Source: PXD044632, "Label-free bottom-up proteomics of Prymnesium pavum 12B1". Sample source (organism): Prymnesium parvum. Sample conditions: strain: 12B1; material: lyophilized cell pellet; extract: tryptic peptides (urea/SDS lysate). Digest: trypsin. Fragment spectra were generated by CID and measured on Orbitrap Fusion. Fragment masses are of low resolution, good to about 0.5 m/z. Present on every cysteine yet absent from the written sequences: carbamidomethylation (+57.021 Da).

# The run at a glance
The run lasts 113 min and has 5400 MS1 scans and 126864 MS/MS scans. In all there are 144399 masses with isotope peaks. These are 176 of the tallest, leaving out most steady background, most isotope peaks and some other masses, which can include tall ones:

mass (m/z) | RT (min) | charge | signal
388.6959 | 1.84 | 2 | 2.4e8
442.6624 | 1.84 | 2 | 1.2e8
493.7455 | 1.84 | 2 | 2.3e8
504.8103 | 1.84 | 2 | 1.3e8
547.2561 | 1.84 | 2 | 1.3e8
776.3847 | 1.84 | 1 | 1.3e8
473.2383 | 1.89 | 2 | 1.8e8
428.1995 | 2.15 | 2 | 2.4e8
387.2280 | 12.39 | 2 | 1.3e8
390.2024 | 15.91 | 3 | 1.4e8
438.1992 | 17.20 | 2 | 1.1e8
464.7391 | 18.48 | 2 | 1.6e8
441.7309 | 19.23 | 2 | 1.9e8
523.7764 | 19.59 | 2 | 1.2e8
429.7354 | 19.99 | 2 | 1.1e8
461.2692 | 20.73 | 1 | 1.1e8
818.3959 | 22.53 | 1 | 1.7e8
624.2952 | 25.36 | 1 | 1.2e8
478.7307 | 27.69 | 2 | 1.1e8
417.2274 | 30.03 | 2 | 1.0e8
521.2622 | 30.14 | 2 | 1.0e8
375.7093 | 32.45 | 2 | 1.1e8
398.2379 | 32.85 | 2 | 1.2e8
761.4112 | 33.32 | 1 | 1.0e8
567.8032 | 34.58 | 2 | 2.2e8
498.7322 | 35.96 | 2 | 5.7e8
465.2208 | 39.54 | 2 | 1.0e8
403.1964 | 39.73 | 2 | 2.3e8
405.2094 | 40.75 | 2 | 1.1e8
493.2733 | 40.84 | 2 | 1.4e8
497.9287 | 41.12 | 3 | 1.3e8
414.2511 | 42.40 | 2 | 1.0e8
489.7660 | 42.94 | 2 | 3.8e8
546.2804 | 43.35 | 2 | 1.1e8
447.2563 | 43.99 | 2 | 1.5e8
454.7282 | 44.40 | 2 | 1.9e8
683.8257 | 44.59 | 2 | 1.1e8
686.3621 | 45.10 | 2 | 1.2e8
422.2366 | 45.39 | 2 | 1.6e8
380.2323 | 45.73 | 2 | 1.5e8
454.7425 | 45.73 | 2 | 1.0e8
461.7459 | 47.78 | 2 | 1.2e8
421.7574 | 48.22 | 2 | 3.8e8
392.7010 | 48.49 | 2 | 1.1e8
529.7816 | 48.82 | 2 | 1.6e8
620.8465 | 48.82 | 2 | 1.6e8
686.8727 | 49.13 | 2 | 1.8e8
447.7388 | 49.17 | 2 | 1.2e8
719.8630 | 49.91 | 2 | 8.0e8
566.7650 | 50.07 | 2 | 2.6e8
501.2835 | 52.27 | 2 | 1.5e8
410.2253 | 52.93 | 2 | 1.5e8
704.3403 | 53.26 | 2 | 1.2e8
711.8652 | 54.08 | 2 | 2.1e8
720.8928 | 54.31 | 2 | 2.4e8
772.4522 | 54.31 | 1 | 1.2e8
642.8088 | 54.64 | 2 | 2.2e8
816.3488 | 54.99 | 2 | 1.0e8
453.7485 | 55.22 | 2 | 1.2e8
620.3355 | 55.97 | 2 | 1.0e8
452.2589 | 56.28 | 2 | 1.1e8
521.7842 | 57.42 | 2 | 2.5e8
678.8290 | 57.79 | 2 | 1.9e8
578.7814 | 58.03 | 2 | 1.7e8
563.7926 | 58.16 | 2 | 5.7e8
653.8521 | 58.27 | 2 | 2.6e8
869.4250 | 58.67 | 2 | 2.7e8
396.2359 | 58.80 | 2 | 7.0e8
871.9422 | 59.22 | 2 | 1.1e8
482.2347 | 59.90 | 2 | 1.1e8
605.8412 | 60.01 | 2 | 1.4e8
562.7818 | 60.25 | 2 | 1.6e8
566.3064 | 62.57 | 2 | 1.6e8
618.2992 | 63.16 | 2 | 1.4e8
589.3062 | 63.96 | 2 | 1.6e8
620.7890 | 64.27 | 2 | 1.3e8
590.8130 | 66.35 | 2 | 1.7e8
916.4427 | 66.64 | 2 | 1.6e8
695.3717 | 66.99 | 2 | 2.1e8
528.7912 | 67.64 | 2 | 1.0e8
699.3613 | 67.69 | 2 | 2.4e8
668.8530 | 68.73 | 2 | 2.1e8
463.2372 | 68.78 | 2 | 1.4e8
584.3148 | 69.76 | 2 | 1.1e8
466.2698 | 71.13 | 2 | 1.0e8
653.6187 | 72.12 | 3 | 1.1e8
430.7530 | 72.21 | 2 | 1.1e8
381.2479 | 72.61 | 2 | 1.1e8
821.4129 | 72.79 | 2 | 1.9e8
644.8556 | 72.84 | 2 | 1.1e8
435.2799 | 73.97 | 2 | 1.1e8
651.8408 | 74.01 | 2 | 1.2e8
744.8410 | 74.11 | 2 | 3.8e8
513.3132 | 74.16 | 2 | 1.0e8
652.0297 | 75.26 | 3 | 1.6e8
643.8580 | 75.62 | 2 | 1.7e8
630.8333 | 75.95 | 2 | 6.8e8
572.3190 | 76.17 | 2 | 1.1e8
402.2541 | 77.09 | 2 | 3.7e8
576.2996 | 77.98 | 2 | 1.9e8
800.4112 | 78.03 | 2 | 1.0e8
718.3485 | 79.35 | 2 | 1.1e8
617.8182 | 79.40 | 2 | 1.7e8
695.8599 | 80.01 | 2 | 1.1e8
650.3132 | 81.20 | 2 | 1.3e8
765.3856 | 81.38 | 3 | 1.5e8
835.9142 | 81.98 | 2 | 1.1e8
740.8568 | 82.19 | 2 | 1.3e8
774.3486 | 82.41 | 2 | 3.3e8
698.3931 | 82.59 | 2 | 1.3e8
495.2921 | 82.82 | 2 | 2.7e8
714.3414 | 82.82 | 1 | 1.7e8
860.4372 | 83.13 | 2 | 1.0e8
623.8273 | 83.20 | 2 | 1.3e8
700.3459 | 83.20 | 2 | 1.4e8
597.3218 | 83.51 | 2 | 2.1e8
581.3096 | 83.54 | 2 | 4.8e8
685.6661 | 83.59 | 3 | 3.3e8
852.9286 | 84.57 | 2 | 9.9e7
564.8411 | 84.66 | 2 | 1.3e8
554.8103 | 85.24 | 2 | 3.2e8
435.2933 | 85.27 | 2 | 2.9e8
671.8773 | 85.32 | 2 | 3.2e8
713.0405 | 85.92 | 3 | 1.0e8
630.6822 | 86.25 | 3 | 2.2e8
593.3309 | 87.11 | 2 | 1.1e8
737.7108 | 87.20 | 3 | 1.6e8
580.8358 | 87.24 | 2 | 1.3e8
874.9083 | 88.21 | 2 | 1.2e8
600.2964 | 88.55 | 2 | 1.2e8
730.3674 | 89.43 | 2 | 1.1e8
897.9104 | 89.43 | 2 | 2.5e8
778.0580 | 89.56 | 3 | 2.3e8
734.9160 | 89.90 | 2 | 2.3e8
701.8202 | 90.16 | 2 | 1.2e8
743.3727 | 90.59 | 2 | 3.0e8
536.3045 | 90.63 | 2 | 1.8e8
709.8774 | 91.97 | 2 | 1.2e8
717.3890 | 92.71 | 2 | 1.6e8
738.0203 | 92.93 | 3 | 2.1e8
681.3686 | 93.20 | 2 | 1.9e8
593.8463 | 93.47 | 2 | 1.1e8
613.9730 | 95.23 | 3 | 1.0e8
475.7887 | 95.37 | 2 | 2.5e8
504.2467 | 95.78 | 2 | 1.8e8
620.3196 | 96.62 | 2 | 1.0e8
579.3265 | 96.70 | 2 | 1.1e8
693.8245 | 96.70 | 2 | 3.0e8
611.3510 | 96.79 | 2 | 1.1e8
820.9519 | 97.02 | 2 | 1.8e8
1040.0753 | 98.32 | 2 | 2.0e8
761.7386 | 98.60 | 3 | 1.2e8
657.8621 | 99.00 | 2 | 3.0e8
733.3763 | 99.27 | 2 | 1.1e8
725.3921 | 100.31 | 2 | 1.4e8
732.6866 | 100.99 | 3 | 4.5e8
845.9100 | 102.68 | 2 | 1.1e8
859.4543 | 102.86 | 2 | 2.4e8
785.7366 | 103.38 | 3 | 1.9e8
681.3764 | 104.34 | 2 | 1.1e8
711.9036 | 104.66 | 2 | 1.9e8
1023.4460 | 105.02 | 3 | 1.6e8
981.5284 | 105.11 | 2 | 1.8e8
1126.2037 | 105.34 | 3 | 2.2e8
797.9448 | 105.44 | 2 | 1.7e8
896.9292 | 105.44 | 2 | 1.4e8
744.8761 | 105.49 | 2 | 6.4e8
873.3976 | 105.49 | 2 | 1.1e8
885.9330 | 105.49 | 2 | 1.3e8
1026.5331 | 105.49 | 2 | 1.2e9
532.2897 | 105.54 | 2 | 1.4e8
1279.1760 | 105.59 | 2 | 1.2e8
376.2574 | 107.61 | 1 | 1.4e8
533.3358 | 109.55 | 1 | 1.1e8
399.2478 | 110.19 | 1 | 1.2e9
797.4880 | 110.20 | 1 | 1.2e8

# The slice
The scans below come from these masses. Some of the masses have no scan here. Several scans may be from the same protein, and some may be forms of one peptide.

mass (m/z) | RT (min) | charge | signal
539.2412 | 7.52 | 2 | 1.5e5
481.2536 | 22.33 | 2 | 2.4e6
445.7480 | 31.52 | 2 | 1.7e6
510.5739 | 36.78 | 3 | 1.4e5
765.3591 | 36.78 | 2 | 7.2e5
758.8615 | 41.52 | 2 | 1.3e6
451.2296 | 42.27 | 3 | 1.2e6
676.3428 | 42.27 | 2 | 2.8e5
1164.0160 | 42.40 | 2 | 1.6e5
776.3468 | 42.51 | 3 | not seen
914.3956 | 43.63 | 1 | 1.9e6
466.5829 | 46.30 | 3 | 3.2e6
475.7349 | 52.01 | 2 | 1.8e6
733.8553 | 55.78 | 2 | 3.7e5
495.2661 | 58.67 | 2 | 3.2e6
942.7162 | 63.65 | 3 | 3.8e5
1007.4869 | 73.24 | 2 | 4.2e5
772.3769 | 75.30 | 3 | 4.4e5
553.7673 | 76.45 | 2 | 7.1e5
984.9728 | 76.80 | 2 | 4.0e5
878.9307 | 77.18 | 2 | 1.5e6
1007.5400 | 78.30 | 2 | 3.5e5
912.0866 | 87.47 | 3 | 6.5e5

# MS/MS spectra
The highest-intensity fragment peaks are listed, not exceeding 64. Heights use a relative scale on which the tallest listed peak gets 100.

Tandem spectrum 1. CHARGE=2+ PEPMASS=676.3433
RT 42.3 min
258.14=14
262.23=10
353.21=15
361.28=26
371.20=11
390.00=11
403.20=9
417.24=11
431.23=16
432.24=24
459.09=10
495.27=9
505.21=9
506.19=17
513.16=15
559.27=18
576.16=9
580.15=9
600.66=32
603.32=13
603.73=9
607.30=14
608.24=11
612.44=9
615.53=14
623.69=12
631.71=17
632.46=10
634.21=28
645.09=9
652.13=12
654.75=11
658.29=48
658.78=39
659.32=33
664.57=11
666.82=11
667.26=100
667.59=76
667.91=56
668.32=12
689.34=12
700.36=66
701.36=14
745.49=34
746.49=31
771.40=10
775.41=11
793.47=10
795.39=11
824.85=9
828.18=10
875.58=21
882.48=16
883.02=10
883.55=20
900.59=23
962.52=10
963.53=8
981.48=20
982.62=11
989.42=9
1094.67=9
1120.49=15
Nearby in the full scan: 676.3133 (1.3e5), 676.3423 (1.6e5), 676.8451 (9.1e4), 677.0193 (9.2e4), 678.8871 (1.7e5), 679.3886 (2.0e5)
Proposed peptide: EQIVHWQQQR
Estimated confidence: 0.99
From: Myosin motor domain-containing protein (AB1Y20_021352, A0AB34JKD2)
Annotated peaks: 431.23 -> y3+, 559.27 -> y4+, 745.49 -> y5+, 882.48 -> y6+, 981.48 -> y7+, 1094.67 -> y8+, 258.14 -> b2+, 371.20 -> b3+, 607.30 -> b5+, 793.47 -> b6+, 353.21 -> b3-H2O+, 775.41 -> b6-H2O+, 667.26 -> precursor-H2O++, 982.62 -> y7+ iso1

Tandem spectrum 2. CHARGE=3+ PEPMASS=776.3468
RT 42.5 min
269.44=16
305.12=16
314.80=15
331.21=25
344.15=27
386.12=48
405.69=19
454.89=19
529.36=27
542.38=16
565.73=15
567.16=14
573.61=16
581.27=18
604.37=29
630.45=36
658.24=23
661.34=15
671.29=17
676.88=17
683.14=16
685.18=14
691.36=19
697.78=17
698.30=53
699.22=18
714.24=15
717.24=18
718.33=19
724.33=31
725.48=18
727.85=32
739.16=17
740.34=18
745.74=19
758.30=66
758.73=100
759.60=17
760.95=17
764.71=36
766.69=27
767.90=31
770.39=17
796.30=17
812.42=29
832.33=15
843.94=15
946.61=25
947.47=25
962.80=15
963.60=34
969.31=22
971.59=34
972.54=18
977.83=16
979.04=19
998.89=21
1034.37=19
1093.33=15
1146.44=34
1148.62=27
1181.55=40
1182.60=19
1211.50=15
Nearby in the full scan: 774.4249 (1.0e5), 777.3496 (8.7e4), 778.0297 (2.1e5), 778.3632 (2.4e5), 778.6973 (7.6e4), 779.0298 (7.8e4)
Proposed peptide: EGGAAPSQAPEGEISNGGGGGESSPK
Estimated confidence: 0.90
From: Eukaryotic translation initiation factor 3 30 kDa subunit (AB1Y20_009225, A0AB34K3L3)
Annotated peaks: 331.21 -> y3+, 604.37 -> y6+, 661.34 -> y7+, 718.33 -> y8+, 832.33 -> y10+, 1146.44 -> y13+, 971.59 -> y21++, 386.12 -> b5+, 698.30 -> b8+, 1181.55 -> b13+, 691.36 -> b15++, 998.89 -> b23++, 529.36 -> y5-H2O+, 767.90 -> b17-H2O++, 946.61 -> y11+ or b22-H2O++, 699.22 -> b8+ iso1, 1182.60 -> b13+ iso1

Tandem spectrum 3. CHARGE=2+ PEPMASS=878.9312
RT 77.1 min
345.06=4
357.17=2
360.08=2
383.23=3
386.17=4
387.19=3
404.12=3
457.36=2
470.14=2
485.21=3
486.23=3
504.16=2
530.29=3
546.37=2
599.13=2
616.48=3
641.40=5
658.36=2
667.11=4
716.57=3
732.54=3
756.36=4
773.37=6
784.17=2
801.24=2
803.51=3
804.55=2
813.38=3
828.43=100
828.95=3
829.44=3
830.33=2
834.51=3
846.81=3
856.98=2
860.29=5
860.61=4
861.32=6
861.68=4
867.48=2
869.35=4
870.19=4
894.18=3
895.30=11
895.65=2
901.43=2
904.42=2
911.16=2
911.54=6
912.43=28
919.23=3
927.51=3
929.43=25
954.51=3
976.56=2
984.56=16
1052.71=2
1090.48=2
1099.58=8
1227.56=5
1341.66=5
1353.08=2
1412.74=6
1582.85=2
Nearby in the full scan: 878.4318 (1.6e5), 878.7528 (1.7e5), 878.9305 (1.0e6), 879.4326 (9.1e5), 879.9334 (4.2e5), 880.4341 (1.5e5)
Proposed peptide: MNVANQDGVPDNTLLR
Estimated confidence: 0.99
From: Myosin motor domain-containing protein (AB1Y20_021352, A0AB34JKD2)
Annotated peaks: 616.48 -> y5+, 828.43 -> y7+, 927.51 -> y8+, 984.56 -> y9+, 1099.58 -> y10+, 1341.66 -> y12+, 1412.74 -> y13+, 345.06 -> b3+, 530.29 -> b5+, 658.36 -> b6+, 773.37 -> b7+, 830.33 -> b8+, 929.43 -> b9+, 1582.85 -> b15+, 383.23 -> y3-H2O+, 641.40 -> b6-NH3+, 911.54 -> b9-H2O+, 912.43 -> b9-NH3+, 901.43 -> a9+

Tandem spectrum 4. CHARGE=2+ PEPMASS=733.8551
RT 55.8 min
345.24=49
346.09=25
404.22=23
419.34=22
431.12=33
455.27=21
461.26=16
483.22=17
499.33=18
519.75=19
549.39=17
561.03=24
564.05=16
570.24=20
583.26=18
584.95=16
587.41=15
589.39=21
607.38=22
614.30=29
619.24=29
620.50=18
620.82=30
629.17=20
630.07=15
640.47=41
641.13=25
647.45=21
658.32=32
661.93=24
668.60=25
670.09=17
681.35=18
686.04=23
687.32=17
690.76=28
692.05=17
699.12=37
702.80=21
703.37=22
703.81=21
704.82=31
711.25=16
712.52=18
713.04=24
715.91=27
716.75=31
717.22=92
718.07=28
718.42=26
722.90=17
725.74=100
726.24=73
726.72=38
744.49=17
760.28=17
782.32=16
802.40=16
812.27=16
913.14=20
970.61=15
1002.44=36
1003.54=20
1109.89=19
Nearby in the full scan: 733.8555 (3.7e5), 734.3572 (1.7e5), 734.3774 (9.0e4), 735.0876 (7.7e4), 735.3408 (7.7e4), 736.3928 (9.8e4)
Proposed peptide: none found

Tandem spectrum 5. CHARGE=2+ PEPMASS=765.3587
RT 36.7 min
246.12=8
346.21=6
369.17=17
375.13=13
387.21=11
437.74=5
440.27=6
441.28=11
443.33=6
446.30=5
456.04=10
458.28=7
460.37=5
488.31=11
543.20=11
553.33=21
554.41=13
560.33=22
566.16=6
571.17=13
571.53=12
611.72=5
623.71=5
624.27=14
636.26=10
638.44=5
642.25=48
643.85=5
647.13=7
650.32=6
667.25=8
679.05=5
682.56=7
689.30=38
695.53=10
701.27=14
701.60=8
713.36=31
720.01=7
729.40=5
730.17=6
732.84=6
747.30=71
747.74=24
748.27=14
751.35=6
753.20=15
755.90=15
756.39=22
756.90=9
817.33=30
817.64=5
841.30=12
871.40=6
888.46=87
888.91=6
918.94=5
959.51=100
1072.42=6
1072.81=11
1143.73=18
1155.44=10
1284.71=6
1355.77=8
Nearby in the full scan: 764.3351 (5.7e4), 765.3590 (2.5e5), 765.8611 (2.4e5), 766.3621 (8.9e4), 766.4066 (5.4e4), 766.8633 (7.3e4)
Proposed peptide: EEQALAAQENAEAR
Estimated confidence: 0.99
From: Myosin motor domain-containing protein (AB1Y20_021352, A0AB34JKD2)
Annotated peaks: 246.12 -> y2+, 375.13 -> y3+, 446.30 -> y4+, 560.33 -> y5+, 689.30 -> y6+, 817.33 -> y7+, 888.46 -> y8+, 959.51 -> y9+, 1072.81 -> y10+, 1143.73 -> y11+, 636.26 -> y12++, 701.27 -> y13++, 387.21 -> b3+, 458.28 -> b4+, 571.17 -> b5+, 642.25 -> b6+, 713.36 -> b7+, 841.30 -> b8+, 1155.44 -> b11+, 1284.71 -> b12+, 1355.77 -> b13+, 871.40 -> y8-NH3+, 369.17 -> b3-H2O+, 440.27 -> b4-H2O+, 441.28 -> b4-NH3+, 553.33 -> b5-H2O+, 624.27 -> b6-H2O+, 543.20 -> y5-NH3+ or a5+, 756.39 -> precursor-H2O++

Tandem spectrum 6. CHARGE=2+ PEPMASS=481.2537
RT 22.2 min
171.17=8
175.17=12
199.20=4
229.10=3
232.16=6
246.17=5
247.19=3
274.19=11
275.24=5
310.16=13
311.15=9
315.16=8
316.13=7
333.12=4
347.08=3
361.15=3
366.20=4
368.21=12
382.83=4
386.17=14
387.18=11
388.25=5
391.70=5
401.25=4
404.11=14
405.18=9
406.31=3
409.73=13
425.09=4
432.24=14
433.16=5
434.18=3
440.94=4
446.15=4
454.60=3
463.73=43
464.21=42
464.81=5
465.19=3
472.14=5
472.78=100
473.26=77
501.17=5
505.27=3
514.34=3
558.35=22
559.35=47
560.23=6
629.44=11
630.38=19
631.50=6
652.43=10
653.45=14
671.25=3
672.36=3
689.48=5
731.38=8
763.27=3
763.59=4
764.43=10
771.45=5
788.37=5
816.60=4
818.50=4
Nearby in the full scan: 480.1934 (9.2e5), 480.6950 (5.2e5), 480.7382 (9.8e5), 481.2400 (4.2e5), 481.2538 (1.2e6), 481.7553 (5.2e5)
Proposed peptide: SGSTAGNLVR
Estimated confidence: 0.99
From: Myosin motor domain-containing protein (AB1Y20_021352, A0AB34JKD2)
Annotated peaks: 175.17 -> y1+, 274.19 -> y2+, 558.35 -> y5+, 629.44 -> y6+, 232.16 -> b3+, 333.12 -> b4+, 404.11 -> b5+, 386.17 -> b5-H2O+, 671.25 -> b8-NH3+, 315.16 -> b4-H2O+ or y6++

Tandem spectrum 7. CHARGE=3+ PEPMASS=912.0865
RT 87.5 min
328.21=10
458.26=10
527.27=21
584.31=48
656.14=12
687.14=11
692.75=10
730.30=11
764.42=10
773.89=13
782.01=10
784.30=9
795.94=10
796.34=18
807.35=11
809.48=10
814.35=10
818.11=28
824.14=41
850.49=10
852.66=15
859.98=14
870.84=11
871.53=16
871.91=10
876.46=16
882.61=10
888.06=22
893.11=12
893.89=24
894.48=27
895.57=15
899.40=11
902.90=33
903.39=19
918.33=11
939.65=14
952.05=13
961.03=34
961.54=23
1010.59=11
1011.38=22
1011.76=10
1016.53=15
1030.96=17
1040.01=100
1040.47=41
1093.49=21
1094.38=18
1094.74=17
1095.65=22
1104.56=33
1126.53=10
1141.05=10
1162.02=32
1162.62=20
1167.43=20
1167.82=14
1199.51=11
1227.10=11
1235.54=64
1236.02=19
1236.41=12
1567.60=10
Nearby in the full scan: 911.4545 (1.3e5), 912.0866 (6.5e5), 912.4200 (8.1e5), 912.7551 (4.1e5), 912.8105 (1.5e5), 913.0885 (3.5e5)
Proposed peptide: YTFDEGTSDTAYNTGTASGSHLLLGR
Estimated confidence: 0.99
From: Receptor ligand binding region domain-containing protein (AB1Y20_006043, A0AB34J1F1)
Annotated peaks: 458.26 -> y4+, 852.66 -> y8+, 939.65 -> y9+, 1010.59 -> y10+, 692.75 -> y14++, 773.89 -> y15++, 809.48 -> y16++, 859.98 -> y17++, 961.03 -> y19++, 1011.38 -> y20++, 1040.01 -> y21++, 1104.56 -> y22++, 1162.02 -> y23++, 1235.54 -> y24++, 824.14 -> y24+++, 527.27 -> b4+, 656.14 -> b5+, 814.35 -> b7+, 1016.53 -> b9+, 784.30 -> b14++, 328.21 -> y3-NH3+, 796.34 -> b7-H2O+

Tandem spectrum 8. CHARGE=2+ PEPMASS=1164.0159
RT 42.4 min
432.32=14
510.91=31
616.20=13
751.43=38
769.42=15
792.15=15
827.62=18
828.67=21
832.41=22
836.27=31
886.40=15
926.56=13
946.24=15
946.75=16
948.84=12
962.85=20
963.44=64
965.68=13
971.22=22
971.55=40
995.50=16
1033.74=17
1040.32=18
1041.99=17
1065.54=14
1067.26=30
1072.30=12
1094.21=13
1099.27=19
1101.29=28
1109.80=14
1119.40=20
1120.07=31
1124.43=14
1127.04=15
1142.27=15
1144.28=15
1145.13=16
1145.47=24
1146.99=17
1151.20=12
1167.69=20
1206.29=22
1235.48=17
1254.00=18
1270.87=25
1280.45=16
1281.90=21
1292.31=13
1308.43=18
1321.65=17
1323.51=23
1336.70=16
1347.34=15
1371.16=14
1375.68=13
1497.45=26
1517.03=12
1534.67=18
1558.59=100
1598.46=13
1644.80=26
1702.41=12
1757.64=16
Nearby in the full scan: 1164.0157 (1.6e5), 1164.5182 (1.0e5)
Proposed peptide: EGGAAPSQAPEGEISNGGGGGESSPK
Estimated confidence: 0.90
From: Eukaryotic translation initiation factor 3 30 kDa subunit (AB1Y20_009225, A0AB34K3L3)
Annotated peaks: 832.41 -> y10+, 946.24 -> y11+, 1558.59 -> y17+, 1757.64 -> y19+, 971.55 -> y21++, 769.42 -> b9+, 995.50 -> b11+, 751.43 -> b9-H2O+, 1534.67 -> b17-H2O+

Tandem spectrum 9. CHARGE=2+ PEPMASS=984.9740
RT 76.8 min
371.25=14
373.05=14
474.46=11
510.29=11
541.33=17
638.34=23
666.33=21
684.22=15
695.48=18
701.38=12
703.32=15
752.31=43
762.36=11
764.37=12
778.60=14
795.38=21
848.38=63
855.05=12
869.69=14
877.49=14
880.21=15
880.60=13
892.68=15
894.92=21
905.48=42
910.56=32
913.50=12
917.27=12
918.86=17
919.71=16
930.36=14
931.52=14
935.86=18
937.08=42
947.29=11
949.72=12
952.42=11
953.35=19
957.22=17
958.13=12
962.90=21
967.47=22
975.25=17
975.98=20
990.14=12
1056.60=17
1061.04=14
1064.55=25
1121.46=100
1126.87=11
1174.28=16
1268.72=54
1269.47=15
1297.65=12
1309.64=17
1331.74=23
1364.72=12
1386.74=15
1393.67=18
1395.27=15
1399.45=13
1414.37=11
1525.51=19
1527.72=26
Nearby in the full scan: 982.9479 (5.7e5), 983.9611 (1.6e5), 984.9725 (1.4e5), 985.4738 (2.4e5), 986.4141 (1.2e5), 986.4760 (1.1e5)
Proposed peptide: AQLEQMFGPSQGGPPPAEK
Estimated confidence: 0.99
From: Myosin motor domain-containing protein (AB1Y20_021352, A0AB34JKD2)
Annotated peaks: 541.33 -> y5+, 638.34 -> y6+, 695.48 -> y7+, 752.31 -> y8+, 880.60 -> y9+, 967.47 -> y10+, 1064.55 -> y11+, 1121.46 -> y12+, 1268.72 -> y13+, 1527.72 -> y15+, 764.37 -> y15++, 949.72 -> y18++, 701.38 -> b6+, 848.38 -> b7+, 905.48 -> b8+, 1331.74 -> b13+, 1525.51 -> b15+, 684.22 -> b6-NH3+, 877.49 -> a8+, 975.98 -> precursor-H2O++

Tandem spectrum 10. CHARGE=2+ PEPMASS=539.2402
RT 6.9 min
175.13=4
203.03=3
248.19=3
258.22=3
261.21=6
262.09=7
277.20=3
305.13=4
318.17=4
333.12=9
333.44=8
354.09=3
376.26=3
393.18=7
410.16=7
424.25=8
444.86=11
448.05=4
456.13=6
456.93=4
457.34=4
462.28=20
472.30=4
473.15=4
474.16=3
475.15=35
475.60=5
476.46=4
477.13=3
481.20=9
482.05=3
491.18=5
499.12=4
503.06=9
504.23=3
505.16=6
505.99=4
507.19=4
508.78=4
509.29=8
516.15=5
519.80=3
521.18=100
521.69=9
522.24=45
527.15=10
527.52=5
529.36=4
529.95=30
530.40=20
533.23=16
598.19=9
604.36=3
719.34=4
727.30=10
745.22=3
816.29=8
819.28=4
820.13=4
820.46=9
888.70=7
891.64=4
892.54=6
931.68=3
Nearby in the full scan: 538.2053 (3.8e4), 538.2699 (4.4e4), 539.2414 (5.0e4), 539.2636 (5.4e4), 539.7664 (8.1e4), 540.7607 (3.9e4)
Proposed peptide: EQTDAAESAR
Estimated confidence: 0.99
From: Myosin motor domain-containing protein (AB1Y20_021352, A0AB34JKD2)
Annotated peaks: 175.13 -> y1+, 333.12 -> y3+, 462.28 -> y4+, 533.23 -> y5+, 604.36 -> y6+, 719.34 -> y7+, 820.46 -> y8+, 475.15 -> y9++, 258.22 -> b2+, 745.22 -> b7+, 456.13 -> b4-H2O+, 527.15 -> b5-H2O+, 598.19 -> b6-H2O+, 727.30 -> b7-H2O+, 529.95 -> precursor-H2O++

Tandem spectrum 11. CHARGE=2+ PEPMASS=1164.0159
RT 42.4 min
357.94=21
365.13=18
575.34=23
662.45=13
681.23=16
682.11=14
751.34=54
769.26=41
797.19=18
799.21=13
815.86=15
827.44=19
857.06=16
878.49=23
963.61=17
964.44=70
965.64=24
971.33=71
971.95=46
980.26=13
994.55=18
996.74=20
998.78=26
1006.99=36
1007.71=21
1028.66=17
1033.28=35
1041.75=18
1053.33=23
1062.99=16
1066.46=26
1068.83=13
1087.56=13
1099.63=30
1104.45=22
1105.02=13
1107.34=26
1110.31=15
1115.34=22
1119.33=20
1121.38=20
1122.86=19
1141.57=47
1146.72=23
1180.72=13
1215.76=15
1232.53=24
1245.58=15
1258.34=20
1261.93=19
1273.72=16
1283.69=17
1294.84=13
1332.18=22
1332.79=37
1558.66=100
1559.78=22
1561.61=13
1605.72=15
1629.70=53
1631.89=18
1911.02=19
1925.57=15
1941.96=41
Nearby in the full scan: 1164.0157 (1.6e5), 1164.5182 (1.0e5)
Same precursor as scan 8 and at about the same time. Shared peaks include that scan's b9+, y17+ and y21++.
Proposed peptide: EGGAAPSQAPEGEISNGGGGGESSPK
Estimated confidence: 0.90
From: Eukaryotic translation initiation factor 3 30 kDa subunit (AB1Y20_009225, A0AB34K3L3)
Annotated peaks: 1033.28 -> y12+, 1146.72 -> y13+, 1332.79 -> y15+, 1558.66 -> y17+, 1629.70 -> y18+, 1941.96 -> y21+, 971.33 -> y21++, 1006.99 -> y22++, 1099.63 -> y25++, 769.26 -> b9+, 681.23 -> b8-NH3+, 751.34 -> b9-H2O+, 1559.78 -> y17+ iso1

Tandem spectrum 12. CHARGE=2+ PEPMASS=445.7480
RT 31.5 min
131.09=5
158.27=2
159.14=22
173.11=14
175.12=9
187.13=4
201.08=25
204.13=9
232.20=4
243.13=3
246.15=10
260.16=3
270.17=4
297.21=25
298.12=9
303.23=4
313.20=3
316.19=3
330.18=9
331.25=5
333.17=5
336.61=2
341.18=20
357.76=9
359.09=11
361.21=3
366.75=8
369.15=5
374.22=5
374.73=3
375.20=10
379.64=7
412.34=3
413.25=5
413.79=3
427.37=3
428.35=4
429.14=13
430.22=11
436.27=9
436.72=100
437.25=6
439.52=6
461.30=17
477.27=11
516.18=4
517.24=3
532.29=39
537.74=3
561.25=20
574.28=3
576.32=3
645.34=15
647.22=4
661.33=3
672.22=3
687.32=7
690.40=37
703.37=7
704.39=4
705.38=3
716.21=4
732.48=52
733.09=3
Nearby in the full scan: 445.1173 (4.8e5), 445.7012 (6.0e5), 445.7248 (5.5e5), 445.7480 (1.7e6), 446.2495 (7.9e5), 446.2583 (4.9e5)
Proposed peptide: SASIASAVGK
Estimated confidence: 0.99
From: Myosin motor domain-containing protein (AB1Y20_021352, A0AB34JKD2)
Annotated peaks: 204.13 -> y2+, 303.23 -> y3+, 374.22 -> y4+, 461.30 -> y5+, 532.29 -> y6+, 645.34 -> y7+, 732.48 -> y8+, 159.14 -> b2+, 246.15 -> b3+, 359.09 -> b4+, 687.32 -> b8+, 187.13 -> y2-NH3+, 341.18 -> b4-H2O+, 131.09 -> a2+, 436.72 -> precursor-H2O++

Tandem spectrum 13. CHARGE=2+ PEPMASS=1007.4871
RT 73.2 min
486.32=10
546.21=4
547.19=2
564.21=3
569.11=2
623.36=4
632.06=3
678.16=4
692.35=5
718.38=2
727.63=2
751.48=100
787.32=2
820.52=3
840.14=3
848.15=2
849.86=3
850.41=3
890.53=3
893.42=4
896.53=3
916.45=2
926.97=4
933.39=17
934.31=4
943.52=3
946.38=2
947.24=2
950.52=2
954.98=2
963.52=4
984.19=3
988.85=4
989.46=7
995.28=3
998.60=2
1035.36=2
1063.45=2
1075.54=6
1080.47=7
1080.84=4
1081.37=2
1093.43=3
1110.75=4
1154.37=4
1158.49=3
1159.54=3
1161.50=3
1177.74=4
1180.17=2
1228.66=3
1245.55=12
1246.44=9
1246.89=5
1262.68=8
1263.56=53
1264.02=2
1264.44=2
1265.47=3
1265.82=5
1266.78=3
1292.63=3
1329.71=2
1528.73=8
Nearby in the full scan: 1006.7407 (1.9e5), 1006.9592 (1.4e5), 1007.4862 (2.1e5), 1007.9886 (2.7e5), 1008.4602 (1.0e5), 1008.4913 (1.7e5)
Proposed peptide: unknown

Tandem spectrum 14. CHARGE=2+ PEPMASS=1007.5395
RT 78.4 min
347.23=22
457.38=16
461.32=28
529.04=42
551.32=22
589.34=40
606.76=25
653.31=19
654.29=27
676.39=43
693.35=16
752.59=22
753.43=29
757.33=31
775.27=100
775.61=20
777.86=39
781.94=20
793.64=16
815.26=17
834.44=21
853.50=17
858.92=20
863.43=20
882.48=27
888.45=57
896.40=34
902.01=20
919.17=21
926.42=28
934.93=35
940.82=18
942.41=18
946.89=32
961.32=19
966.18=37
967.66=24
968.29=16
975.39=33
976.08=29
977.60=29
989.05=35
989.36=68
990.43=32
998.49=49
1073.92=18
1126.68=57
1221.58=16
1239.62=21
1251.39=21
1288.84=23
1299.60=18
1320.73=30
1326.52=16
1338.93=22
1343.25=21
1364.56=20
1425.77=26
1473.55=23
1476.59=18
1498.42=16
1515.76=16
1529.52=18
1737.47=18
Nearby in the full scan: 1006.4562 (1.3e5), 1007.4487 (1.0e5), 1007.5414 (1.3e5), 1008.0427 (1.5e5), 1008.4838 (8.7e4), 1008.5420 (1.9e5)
Proposed peptide: LLVSQGESQAIIVSGPSGSGK
Estimated confidence: 0.90
From: Myosin motor domain-containing protein (AB1Y20_021352, A0AB34JKD2)
Annotated peaks: 589.34 -> y7+, 676.39 -> y8+, 775.27 -> y9+, 888.45 -> y10+, 942.41 -> b9+, 1126.68 -> b11+, 1239.62 -> b12+, 1338.93 -> b13+, 1425.77 -> b14+, 1320.73 -> b13-H2O+, 998.49 -> precursor-H2O++

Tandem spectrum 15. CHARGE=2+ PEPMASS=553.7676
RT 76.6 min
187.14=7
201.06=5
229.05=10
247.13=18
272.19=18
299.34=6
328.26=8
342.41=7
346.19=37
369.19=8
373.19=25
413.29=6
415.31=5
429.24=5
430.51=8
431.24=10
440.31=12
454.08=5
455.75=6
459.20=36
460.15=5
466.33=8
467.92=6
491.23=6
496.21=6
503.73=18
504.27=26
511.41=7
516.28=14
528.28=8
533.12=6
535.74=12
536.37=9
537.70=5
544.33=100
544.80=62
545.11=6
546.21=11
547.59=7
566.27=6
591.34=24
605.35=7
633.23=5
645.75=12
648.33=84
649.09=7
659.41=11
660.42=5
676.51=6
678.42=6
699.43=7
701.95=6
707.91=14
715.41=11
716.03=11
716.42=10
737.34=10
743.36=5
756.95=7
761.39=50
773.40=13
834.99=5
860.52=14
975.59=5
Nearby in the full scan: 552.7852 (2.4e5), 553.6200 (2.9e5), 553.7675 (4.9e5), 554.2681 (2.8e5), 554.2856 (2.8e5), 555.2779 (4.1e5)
Proposed peptide: MDVLGSMTPR
Estimated confidence: 0.99
From: Myosin motor domain-containing protein (AB1Y20_021352, A0AB34JKD2)
Annotated peaks: 272.19 -> y2+, 373.19 -> y3+, 504.27 -> y4+, 591.34 -> y5+, 648.33 -> y6+, 761.39 -> y7+, 860.52 -> y8+, 975.59 -> y9+, 247.13 -> b2+, 346.19 -> b3+, 459.20 -> b4+, 516.28 -> b5+, 743.36 -> y7-H2O+, 229.05 -> b2-H2O+, 328.26 -> b3-H2O+, 431.24 -> a4+, 544.33 -> precursor-H2O++, 460.15 -> b4+ iso1

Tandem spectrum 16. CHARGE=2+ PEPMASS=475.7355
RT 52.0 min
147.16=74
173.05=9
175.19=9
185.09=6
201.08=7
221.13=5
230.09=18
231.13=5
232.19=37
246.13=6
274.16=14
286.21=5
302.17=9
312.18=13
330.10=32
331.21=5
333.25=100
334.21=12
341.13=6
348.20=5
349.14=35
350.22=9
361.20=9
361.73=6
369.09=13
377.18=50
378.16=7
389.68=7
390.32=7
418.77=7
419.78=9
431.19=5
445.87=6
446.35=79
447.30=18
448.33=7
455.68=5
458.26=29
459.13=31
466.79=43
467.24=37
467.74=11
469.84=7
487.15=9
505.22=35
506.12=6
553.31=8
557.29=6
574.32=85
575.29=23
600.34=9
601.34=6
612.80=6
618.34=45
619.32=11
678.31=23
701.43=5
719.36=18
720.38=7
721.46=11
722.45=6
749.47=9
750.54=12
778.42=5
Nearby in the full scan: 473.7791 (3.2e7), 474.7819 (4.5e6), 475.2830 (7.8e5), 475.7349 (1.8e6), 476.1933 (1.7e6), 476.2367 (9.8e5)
Proposed peptide: DGGFQITGR
Estimated confidence: 0.99
From: Myosin motor domain-containing protein (AB1Y20_021352, A0AB34JKD2)
Annotated peaks: 175.19 -> y1+, 232.19 -> y2+, 333.25 -> y3+, 446.35 -> y4+, 574.32 -> y5+, 721.46 -> y6+, 361.20 -> y6++, 778.42 -> y7+, 173.05 -> b2+, 230.09 -> b3+, 377.18 -> b4+, 505.22 -> b5+, 618.34 -> b6+, 719.36 -> b7+, 557.29 -> y5-NH3+, 487.15 -> b5-H2O+, 600.34 -> b6-H2O+, 701.43 -> b7-H2O+, 466.79 -> precursor-H2O++, 378.16 -> b4+ iso1, 447.30 -> y4+ iso1, 506.12 -> b5+ iso1, 575.29 -> y5+ iso1, 619.32 -> b6+ iso1, 720.38 -> b7+ iso1, 722.45 -> y6+ iso1

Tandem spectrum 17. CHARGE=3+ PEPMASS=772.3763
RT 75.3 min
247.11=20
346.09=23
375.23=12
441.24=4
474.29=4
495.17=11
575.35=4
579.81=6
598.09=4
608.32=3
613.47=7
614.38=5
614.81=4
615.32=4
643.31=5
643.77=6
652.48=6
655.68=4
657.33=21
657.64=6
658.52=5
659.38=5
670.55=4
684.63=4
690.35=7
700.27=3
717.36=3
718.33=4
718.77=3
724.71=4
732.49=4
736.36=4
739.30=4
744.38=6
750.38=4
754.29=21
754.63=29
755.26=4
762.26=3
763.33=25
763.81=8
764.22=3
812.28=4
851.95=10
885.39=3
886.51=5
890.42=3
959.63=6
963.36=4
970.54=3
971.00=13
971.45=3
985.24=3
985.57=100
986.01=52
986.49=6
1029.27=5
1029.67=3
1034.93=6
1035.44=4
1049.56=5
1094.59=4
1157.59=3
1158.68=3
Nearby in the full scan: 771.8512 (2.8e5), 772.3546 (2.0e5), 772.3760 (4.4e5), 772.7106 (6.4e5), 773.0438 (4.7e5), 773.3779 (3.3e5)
Proposed peptide: DMVPAVSEEAKPVTSGDGAVPMK
Estimated confidence: 0.90
From: Myosin motor domain-containing protein (AB1Y20_021352, A0AB34JKD2)
Annotated peaks: 375.23 -> y3+, 474.29 -> y4+, 717.36 -> y7+, 1158.68 -> y12+, 851.95 -> y17++, 985.57 -> y20++, 657.33 -> y20+++, 247.11 -> b2+, 346.09 -> b3+, 613.47 -> b6+, 1029.67 -> b10+, 1157.59 -> b11+, 971.00 -> b20++

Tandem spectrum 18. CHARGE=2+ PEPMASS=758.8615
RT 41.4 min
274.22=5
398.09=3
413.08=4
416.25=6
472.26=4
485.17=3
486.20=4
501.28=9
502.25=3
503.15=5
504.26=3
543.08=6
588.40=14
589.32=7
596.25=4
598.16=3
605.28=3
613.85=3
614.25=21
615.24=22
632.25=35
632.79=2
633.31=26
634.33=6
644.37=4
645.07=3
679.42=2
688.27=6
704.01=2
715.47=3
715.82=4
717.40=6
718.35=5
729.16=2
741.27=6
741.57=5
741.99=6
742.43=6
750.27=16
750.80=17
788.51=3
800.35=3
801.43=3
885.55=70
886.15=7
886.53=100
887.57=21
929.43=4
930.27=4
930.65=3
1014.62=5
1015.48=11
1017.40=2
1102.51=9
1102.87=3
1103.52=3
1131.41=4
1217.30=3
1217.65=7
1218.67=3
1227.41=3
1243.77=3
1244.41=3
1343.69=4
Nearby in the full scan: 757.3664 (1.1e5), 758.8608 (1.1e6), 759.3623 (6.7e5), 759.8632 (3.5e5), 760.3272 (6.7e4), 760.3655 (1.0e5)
Proposed peptide: AASADSEPAESNIVR
Estimated confidence: 0.99
From: Myosin motor domain-containing protein (AB1Y20_021352, A0AB34JKD2)
Annotated peaks: 274.22 -> y2+, 501.28 -> y4+, 588.40 -> y5+, 717.40 -> y6+, 788.51 -> y7+, 885.55 -> y8+, 1014.62 -> y9+, 644.37 -> y12++, 416.25 -> b5+, 503.15 -> b6+, 632.25 -> b7+, 800.35 -> b9+, 929.43 -> b10+, 485.17 -> b6-H2O+, 614.25 -> b7-H2O+, 615.24 -> b7-NH3+, 1102.51 -> a12+, 750.80 -> precursor-NH3++, 502.25 -> y4+ iso1, 589.32 -> y5+ iso1

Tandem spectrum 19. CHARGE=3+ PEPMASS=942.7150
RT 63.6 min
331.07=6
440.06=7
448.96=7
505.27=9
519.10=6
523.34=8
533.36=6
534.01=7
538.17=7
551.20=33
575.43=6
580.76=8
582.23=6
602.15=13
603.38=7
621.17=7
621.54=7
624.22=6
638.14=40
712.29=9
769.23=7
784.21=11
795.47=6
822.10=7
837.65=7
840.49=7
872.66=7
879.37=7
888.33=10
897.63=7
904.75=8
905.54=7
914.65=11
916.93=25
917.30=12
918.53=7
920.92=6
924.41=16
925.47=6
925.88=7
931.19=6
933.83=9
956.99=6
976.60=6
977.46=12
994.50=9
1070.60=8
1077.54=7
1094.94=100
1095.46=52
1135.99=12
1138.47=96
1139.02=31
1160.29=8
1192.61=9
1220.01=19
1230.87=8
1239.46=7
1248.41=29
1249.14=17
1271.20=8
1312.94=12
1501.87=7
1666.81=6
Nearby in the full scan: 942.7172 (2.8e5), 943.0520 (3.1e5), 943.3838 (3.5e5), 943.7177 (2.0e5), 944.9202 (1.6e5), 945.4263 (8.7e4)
Proposed peptide: SNEGYSPCVGGDSAGIDGNGYCAPEHR
Estimated confidence: 0.90
From: Receptor ligand binding region domain-containing protein (AB1Y20_006043, A0AB34J1F1)
Annotated peaks: 538.17 -> y4+, 769.23 -> y6+, 1160.29 -> y10+, 580.76 -> y10++, 888.33 -> y17++, 916.93 -> y18++, 1094.94 -> y21++, 1138.47 -> y22++, 1220.01 -> y23++, 1248.41 -> y24++, 1312.94 -> y25++, 331.07 -> b3+, 551.20 -> b5+, 638.14 -> b6+, 994.50 -> b9+, 1666.81 -> b17+, 879.37 -> y17-H2O++, 1239.46 -> y24-H2O++, 621.17 -> b6-NH3+, 977.46 -> b9-NH3+, 1135.99 -> b23-H2O++, 523.34 -> a5+

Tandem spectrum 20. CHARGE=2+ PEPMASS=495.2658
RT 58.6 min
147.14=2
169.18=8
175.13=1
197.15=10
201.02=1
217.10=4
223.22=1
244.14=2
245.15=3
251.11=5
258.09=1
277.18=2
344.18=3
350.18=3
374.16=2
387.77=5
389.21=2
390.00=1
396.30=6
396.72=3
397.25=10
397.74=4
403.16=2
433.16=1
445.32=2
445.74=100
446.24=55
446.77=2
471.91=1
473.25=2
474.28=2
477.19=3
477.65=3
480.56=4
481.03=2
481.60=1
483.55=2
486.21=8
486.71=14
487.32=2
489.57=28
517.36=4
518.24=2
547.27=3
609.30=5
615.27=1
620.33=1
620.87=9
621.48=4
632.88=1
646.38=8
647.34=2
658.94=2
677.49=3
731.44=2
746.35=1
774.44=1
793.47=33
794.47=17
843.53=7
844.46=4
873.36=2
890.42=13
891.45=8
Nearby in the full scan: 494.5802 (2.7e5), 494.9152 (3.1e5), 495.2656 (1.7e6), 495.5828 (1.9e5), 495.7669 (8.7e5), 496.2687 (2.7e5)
Proposed peptide: VPFEQLEK
Estimated confidence: 0.99
From: Myosin motor domain-containing protein (AB1Y20_021352, A0AB34JKD2)
Annotated peaks: 147.14 -> y1+, 517.36 -> y4+, 646.38 -> y5+, 793.47 -> y6+, 397.25 -> y6++, 890.42 -> y7+, 445.74 -> y7++, 197.15 -> b2+, 344.18 -> b3+, 473.25 -> b4+, 843.53 -> b7+, 169.18 -> a2+, 445.32 -> a4+, 647.34 -> y5+ iso1, 794.47 -> y6+ iso1, 844.46 -> b7+ iso1, 891.45 -> y7+ iso1

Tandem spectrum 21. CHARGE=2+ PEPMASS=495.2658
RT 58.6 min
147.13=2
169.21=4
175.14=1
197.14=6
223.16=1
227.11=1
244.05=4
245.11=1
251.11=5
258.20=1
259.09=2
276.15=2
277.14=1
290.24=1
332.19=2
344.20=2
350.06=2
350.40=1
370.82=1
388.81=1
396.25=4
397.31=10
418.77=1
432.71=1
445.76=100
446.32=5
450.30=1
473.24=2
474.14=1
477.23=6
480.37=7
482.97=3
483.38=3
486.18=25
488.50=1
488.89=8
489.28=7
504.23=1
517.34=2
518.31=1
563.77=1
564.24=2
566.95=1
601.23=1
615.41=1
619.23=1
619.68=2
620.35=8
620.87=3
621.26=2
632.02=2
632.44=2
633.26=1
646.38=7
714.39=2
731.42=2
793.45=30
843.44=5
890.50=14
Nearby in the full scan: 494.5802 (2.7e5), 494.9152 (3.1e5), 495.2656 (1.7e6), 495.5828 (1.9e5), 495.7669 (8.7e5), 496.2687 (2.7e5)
Same precursor as scan 20 and at about the same time. Shared peaks include scan 20's b3+, b7+, y4+, y5+, y6+, y6++, y7+ and y7++.
Proposed peptide: VPFEQLEK
Estimated confidence: 0.99
From: Myosin motor domain-containing protein (AB1Y20_021352, A0AB34JKD2)
Annotated peaks: 517.34 -> y4+, 646.38 -> y5+, 793.45 -> y6+, 397.31 -> y6++, 890.50 -> y7+, 445.76 -> y7++, 197.14 -> b2+, 344.20 -> b3+, 843.44 -> b7+, 169.21 -> a2+, 486.18 -> precursor-H2O++

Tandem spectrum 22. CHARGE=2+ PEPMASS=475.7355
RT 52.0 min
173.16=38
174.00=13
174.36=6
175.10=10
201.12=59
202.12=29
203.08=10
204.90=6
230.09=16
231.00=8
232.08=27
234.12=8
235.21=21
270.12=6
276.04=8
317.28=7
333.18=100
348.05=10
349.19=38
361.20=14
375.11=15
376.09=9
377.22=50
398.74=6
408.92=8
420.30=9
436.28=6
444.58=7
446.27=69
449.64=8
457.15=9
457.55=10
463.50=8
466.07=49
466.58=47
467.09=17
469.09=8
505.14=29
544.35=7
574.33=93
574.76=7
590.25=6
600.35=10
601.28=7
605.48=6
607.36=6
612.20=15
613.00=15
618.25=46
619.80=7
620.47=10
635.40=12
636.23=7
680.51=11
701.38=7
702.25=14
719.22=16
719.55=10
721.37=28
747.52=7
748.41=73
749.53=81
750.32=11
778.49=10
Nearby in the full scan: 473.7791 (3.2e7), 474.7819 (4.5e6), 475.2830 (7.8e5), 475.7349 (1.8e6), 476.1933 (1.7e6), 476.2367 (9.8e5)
Same precursor as scan 16 and at about the same time. The peaks in common include that scan's y1+, y2+, y3+, y4+, y5+, y6+, y6++ and y7+.
Proposed peptide: DGGFQITGR
Estimated confidence: 0.99
From: Myosin motor domain-containing protein (AB1Y20_021352, A0AB34JKD2)
Annotated peaks: 175.10 -> y1+, 232.08 -> y2+, 333.18 -> y3+, 446.27 -> y4+, 574.33 -> y5+, 721.37 -> y6+, 361.20 -> y6++, 778.49 -> y7+, 173.16 -> b2+, 230.09 -> b3+, 377.22 -> b4+, 505.14 -> b5+, 618.25 -> b6+, 719.22 -> b7+, 600.35 -> b6-H2O+, 701.38 -> b7-H2O+, 702.25 -> b7-NH3+, 590.25 -> a6+, 466.58 -> precursor-H2O++

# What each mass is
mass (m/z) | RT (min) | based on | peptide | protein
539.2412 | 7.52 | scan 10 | EQTDAAESAR | Myosin motor domain-containing protein (A0AB34JKD2)
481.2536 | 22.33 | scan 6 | SGSTAGNLVR | Myosin motor domain-containing protein (A0AB34JKD2)
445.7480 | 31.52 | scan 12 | SASIASAVGK | Myosin motor domain-containing protein (A0AB34JKD2)
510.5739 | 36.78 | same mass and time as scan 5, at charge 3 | EEQALAAQENAEAR | Myosin motor domain-containing protein (A0AB34JKD2)
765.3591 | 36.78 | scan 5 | EEQALAAQENAEAR | Myosin motor domain-containing protein (A0AB34JKD2)
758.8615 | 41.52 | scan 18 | AASADSEPAESNIVR | Myosin motor domain-containing protein (A0AB34JKD2)
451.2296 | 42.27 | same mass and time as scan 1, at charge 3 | EQIVHWQQQR | Myosin motor domain-containing protein (A0AB34JKD2)
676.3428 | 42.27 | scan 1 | EQIVHWQQQR | Myosin motor domain-containing protein (A0AB34JKD2)
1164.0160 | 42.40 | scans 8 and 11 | EGGAAPSQAPEGEISNGGGGGESSPK | Eukaryotic translation initiation factor 3 30 kDa subunit (A0AB34K3L3)
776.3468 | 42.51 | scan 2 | EGGAAPSQAPEGEISNGGGGGESSPK | Eukaryotic translation initiation factor 3 30 kDa subunit (A0AB34K3L3)
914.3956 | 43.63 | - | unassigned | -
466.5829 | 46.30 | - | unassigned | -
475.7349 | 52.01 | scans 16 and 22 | DGGFQITGR | Myosin motor domain-containing protein (A0AB34JKD2)
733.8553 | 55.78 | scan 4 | unassigned | -
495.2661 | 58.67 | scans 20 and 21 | VPFEQLEK | Myosin motor domain-containing protein (A0AB34JKD2)
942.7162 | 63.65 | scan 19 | SNEGYSPCVGGDSAGIDGNGYCAPEHR | Receptor ligand binding region domain-containing protein (A0AB34J1F1)
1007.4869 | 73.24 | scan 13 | unassigned | -
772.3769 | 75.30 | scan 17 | DMVPAVSEEAKPVTSGDGAVPMK | Myosin motor domain-containing protein (A0AB34JKD2)
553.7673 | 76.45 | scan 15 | MDVLGSMTPR | Myosin motor domain-containing protein (A0AB34JKD2)
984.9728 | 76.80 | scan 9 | AQLEQMFGPSQGGPPPAEK | Myosin motor domain-containing protein (A0AB34JKD2)
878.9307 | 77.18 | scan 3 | MNVANQDGVPDNTLLR | Myosin motor domain-containing protein (A0AB34JKD2)
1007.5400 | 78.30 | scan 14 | LLVSQGESQAIIVSGPSGSGK | Myosin motor domain-containing protein (A0AB34JKD2)
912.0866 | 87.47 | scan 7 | YTFDEGTSDTAYNTGTASGSHLLLGR | Receptor ligand binding region domain-containing protein (A0AB34J1F1)

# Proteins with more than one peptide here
- Scans 1, 3, 5, 6, 9, 10, 12, 14, 15, 16, 17, 18, 20, 21 and 22: 13 peptides of Myosin motor domain-containing protein (AB1Y20_021352, A0AB34JKD2). These scans cover residues 57-72, 146-166, 710-717, 823-832, 925-934, 955-977, 1088-1097, 1199-1207, 1326-1339, 1429-1438, 1443-1461, 1495-1509 and 1543-1552 of its 1561 residues.
- Scans 7 and 19: 2 peptides of Receptor ligand binding region domain-containing protein (AB1Y20_006043, A0AB34J1F1). These scans cover residues 233-258 and 1424-1450 of its 2071 residues.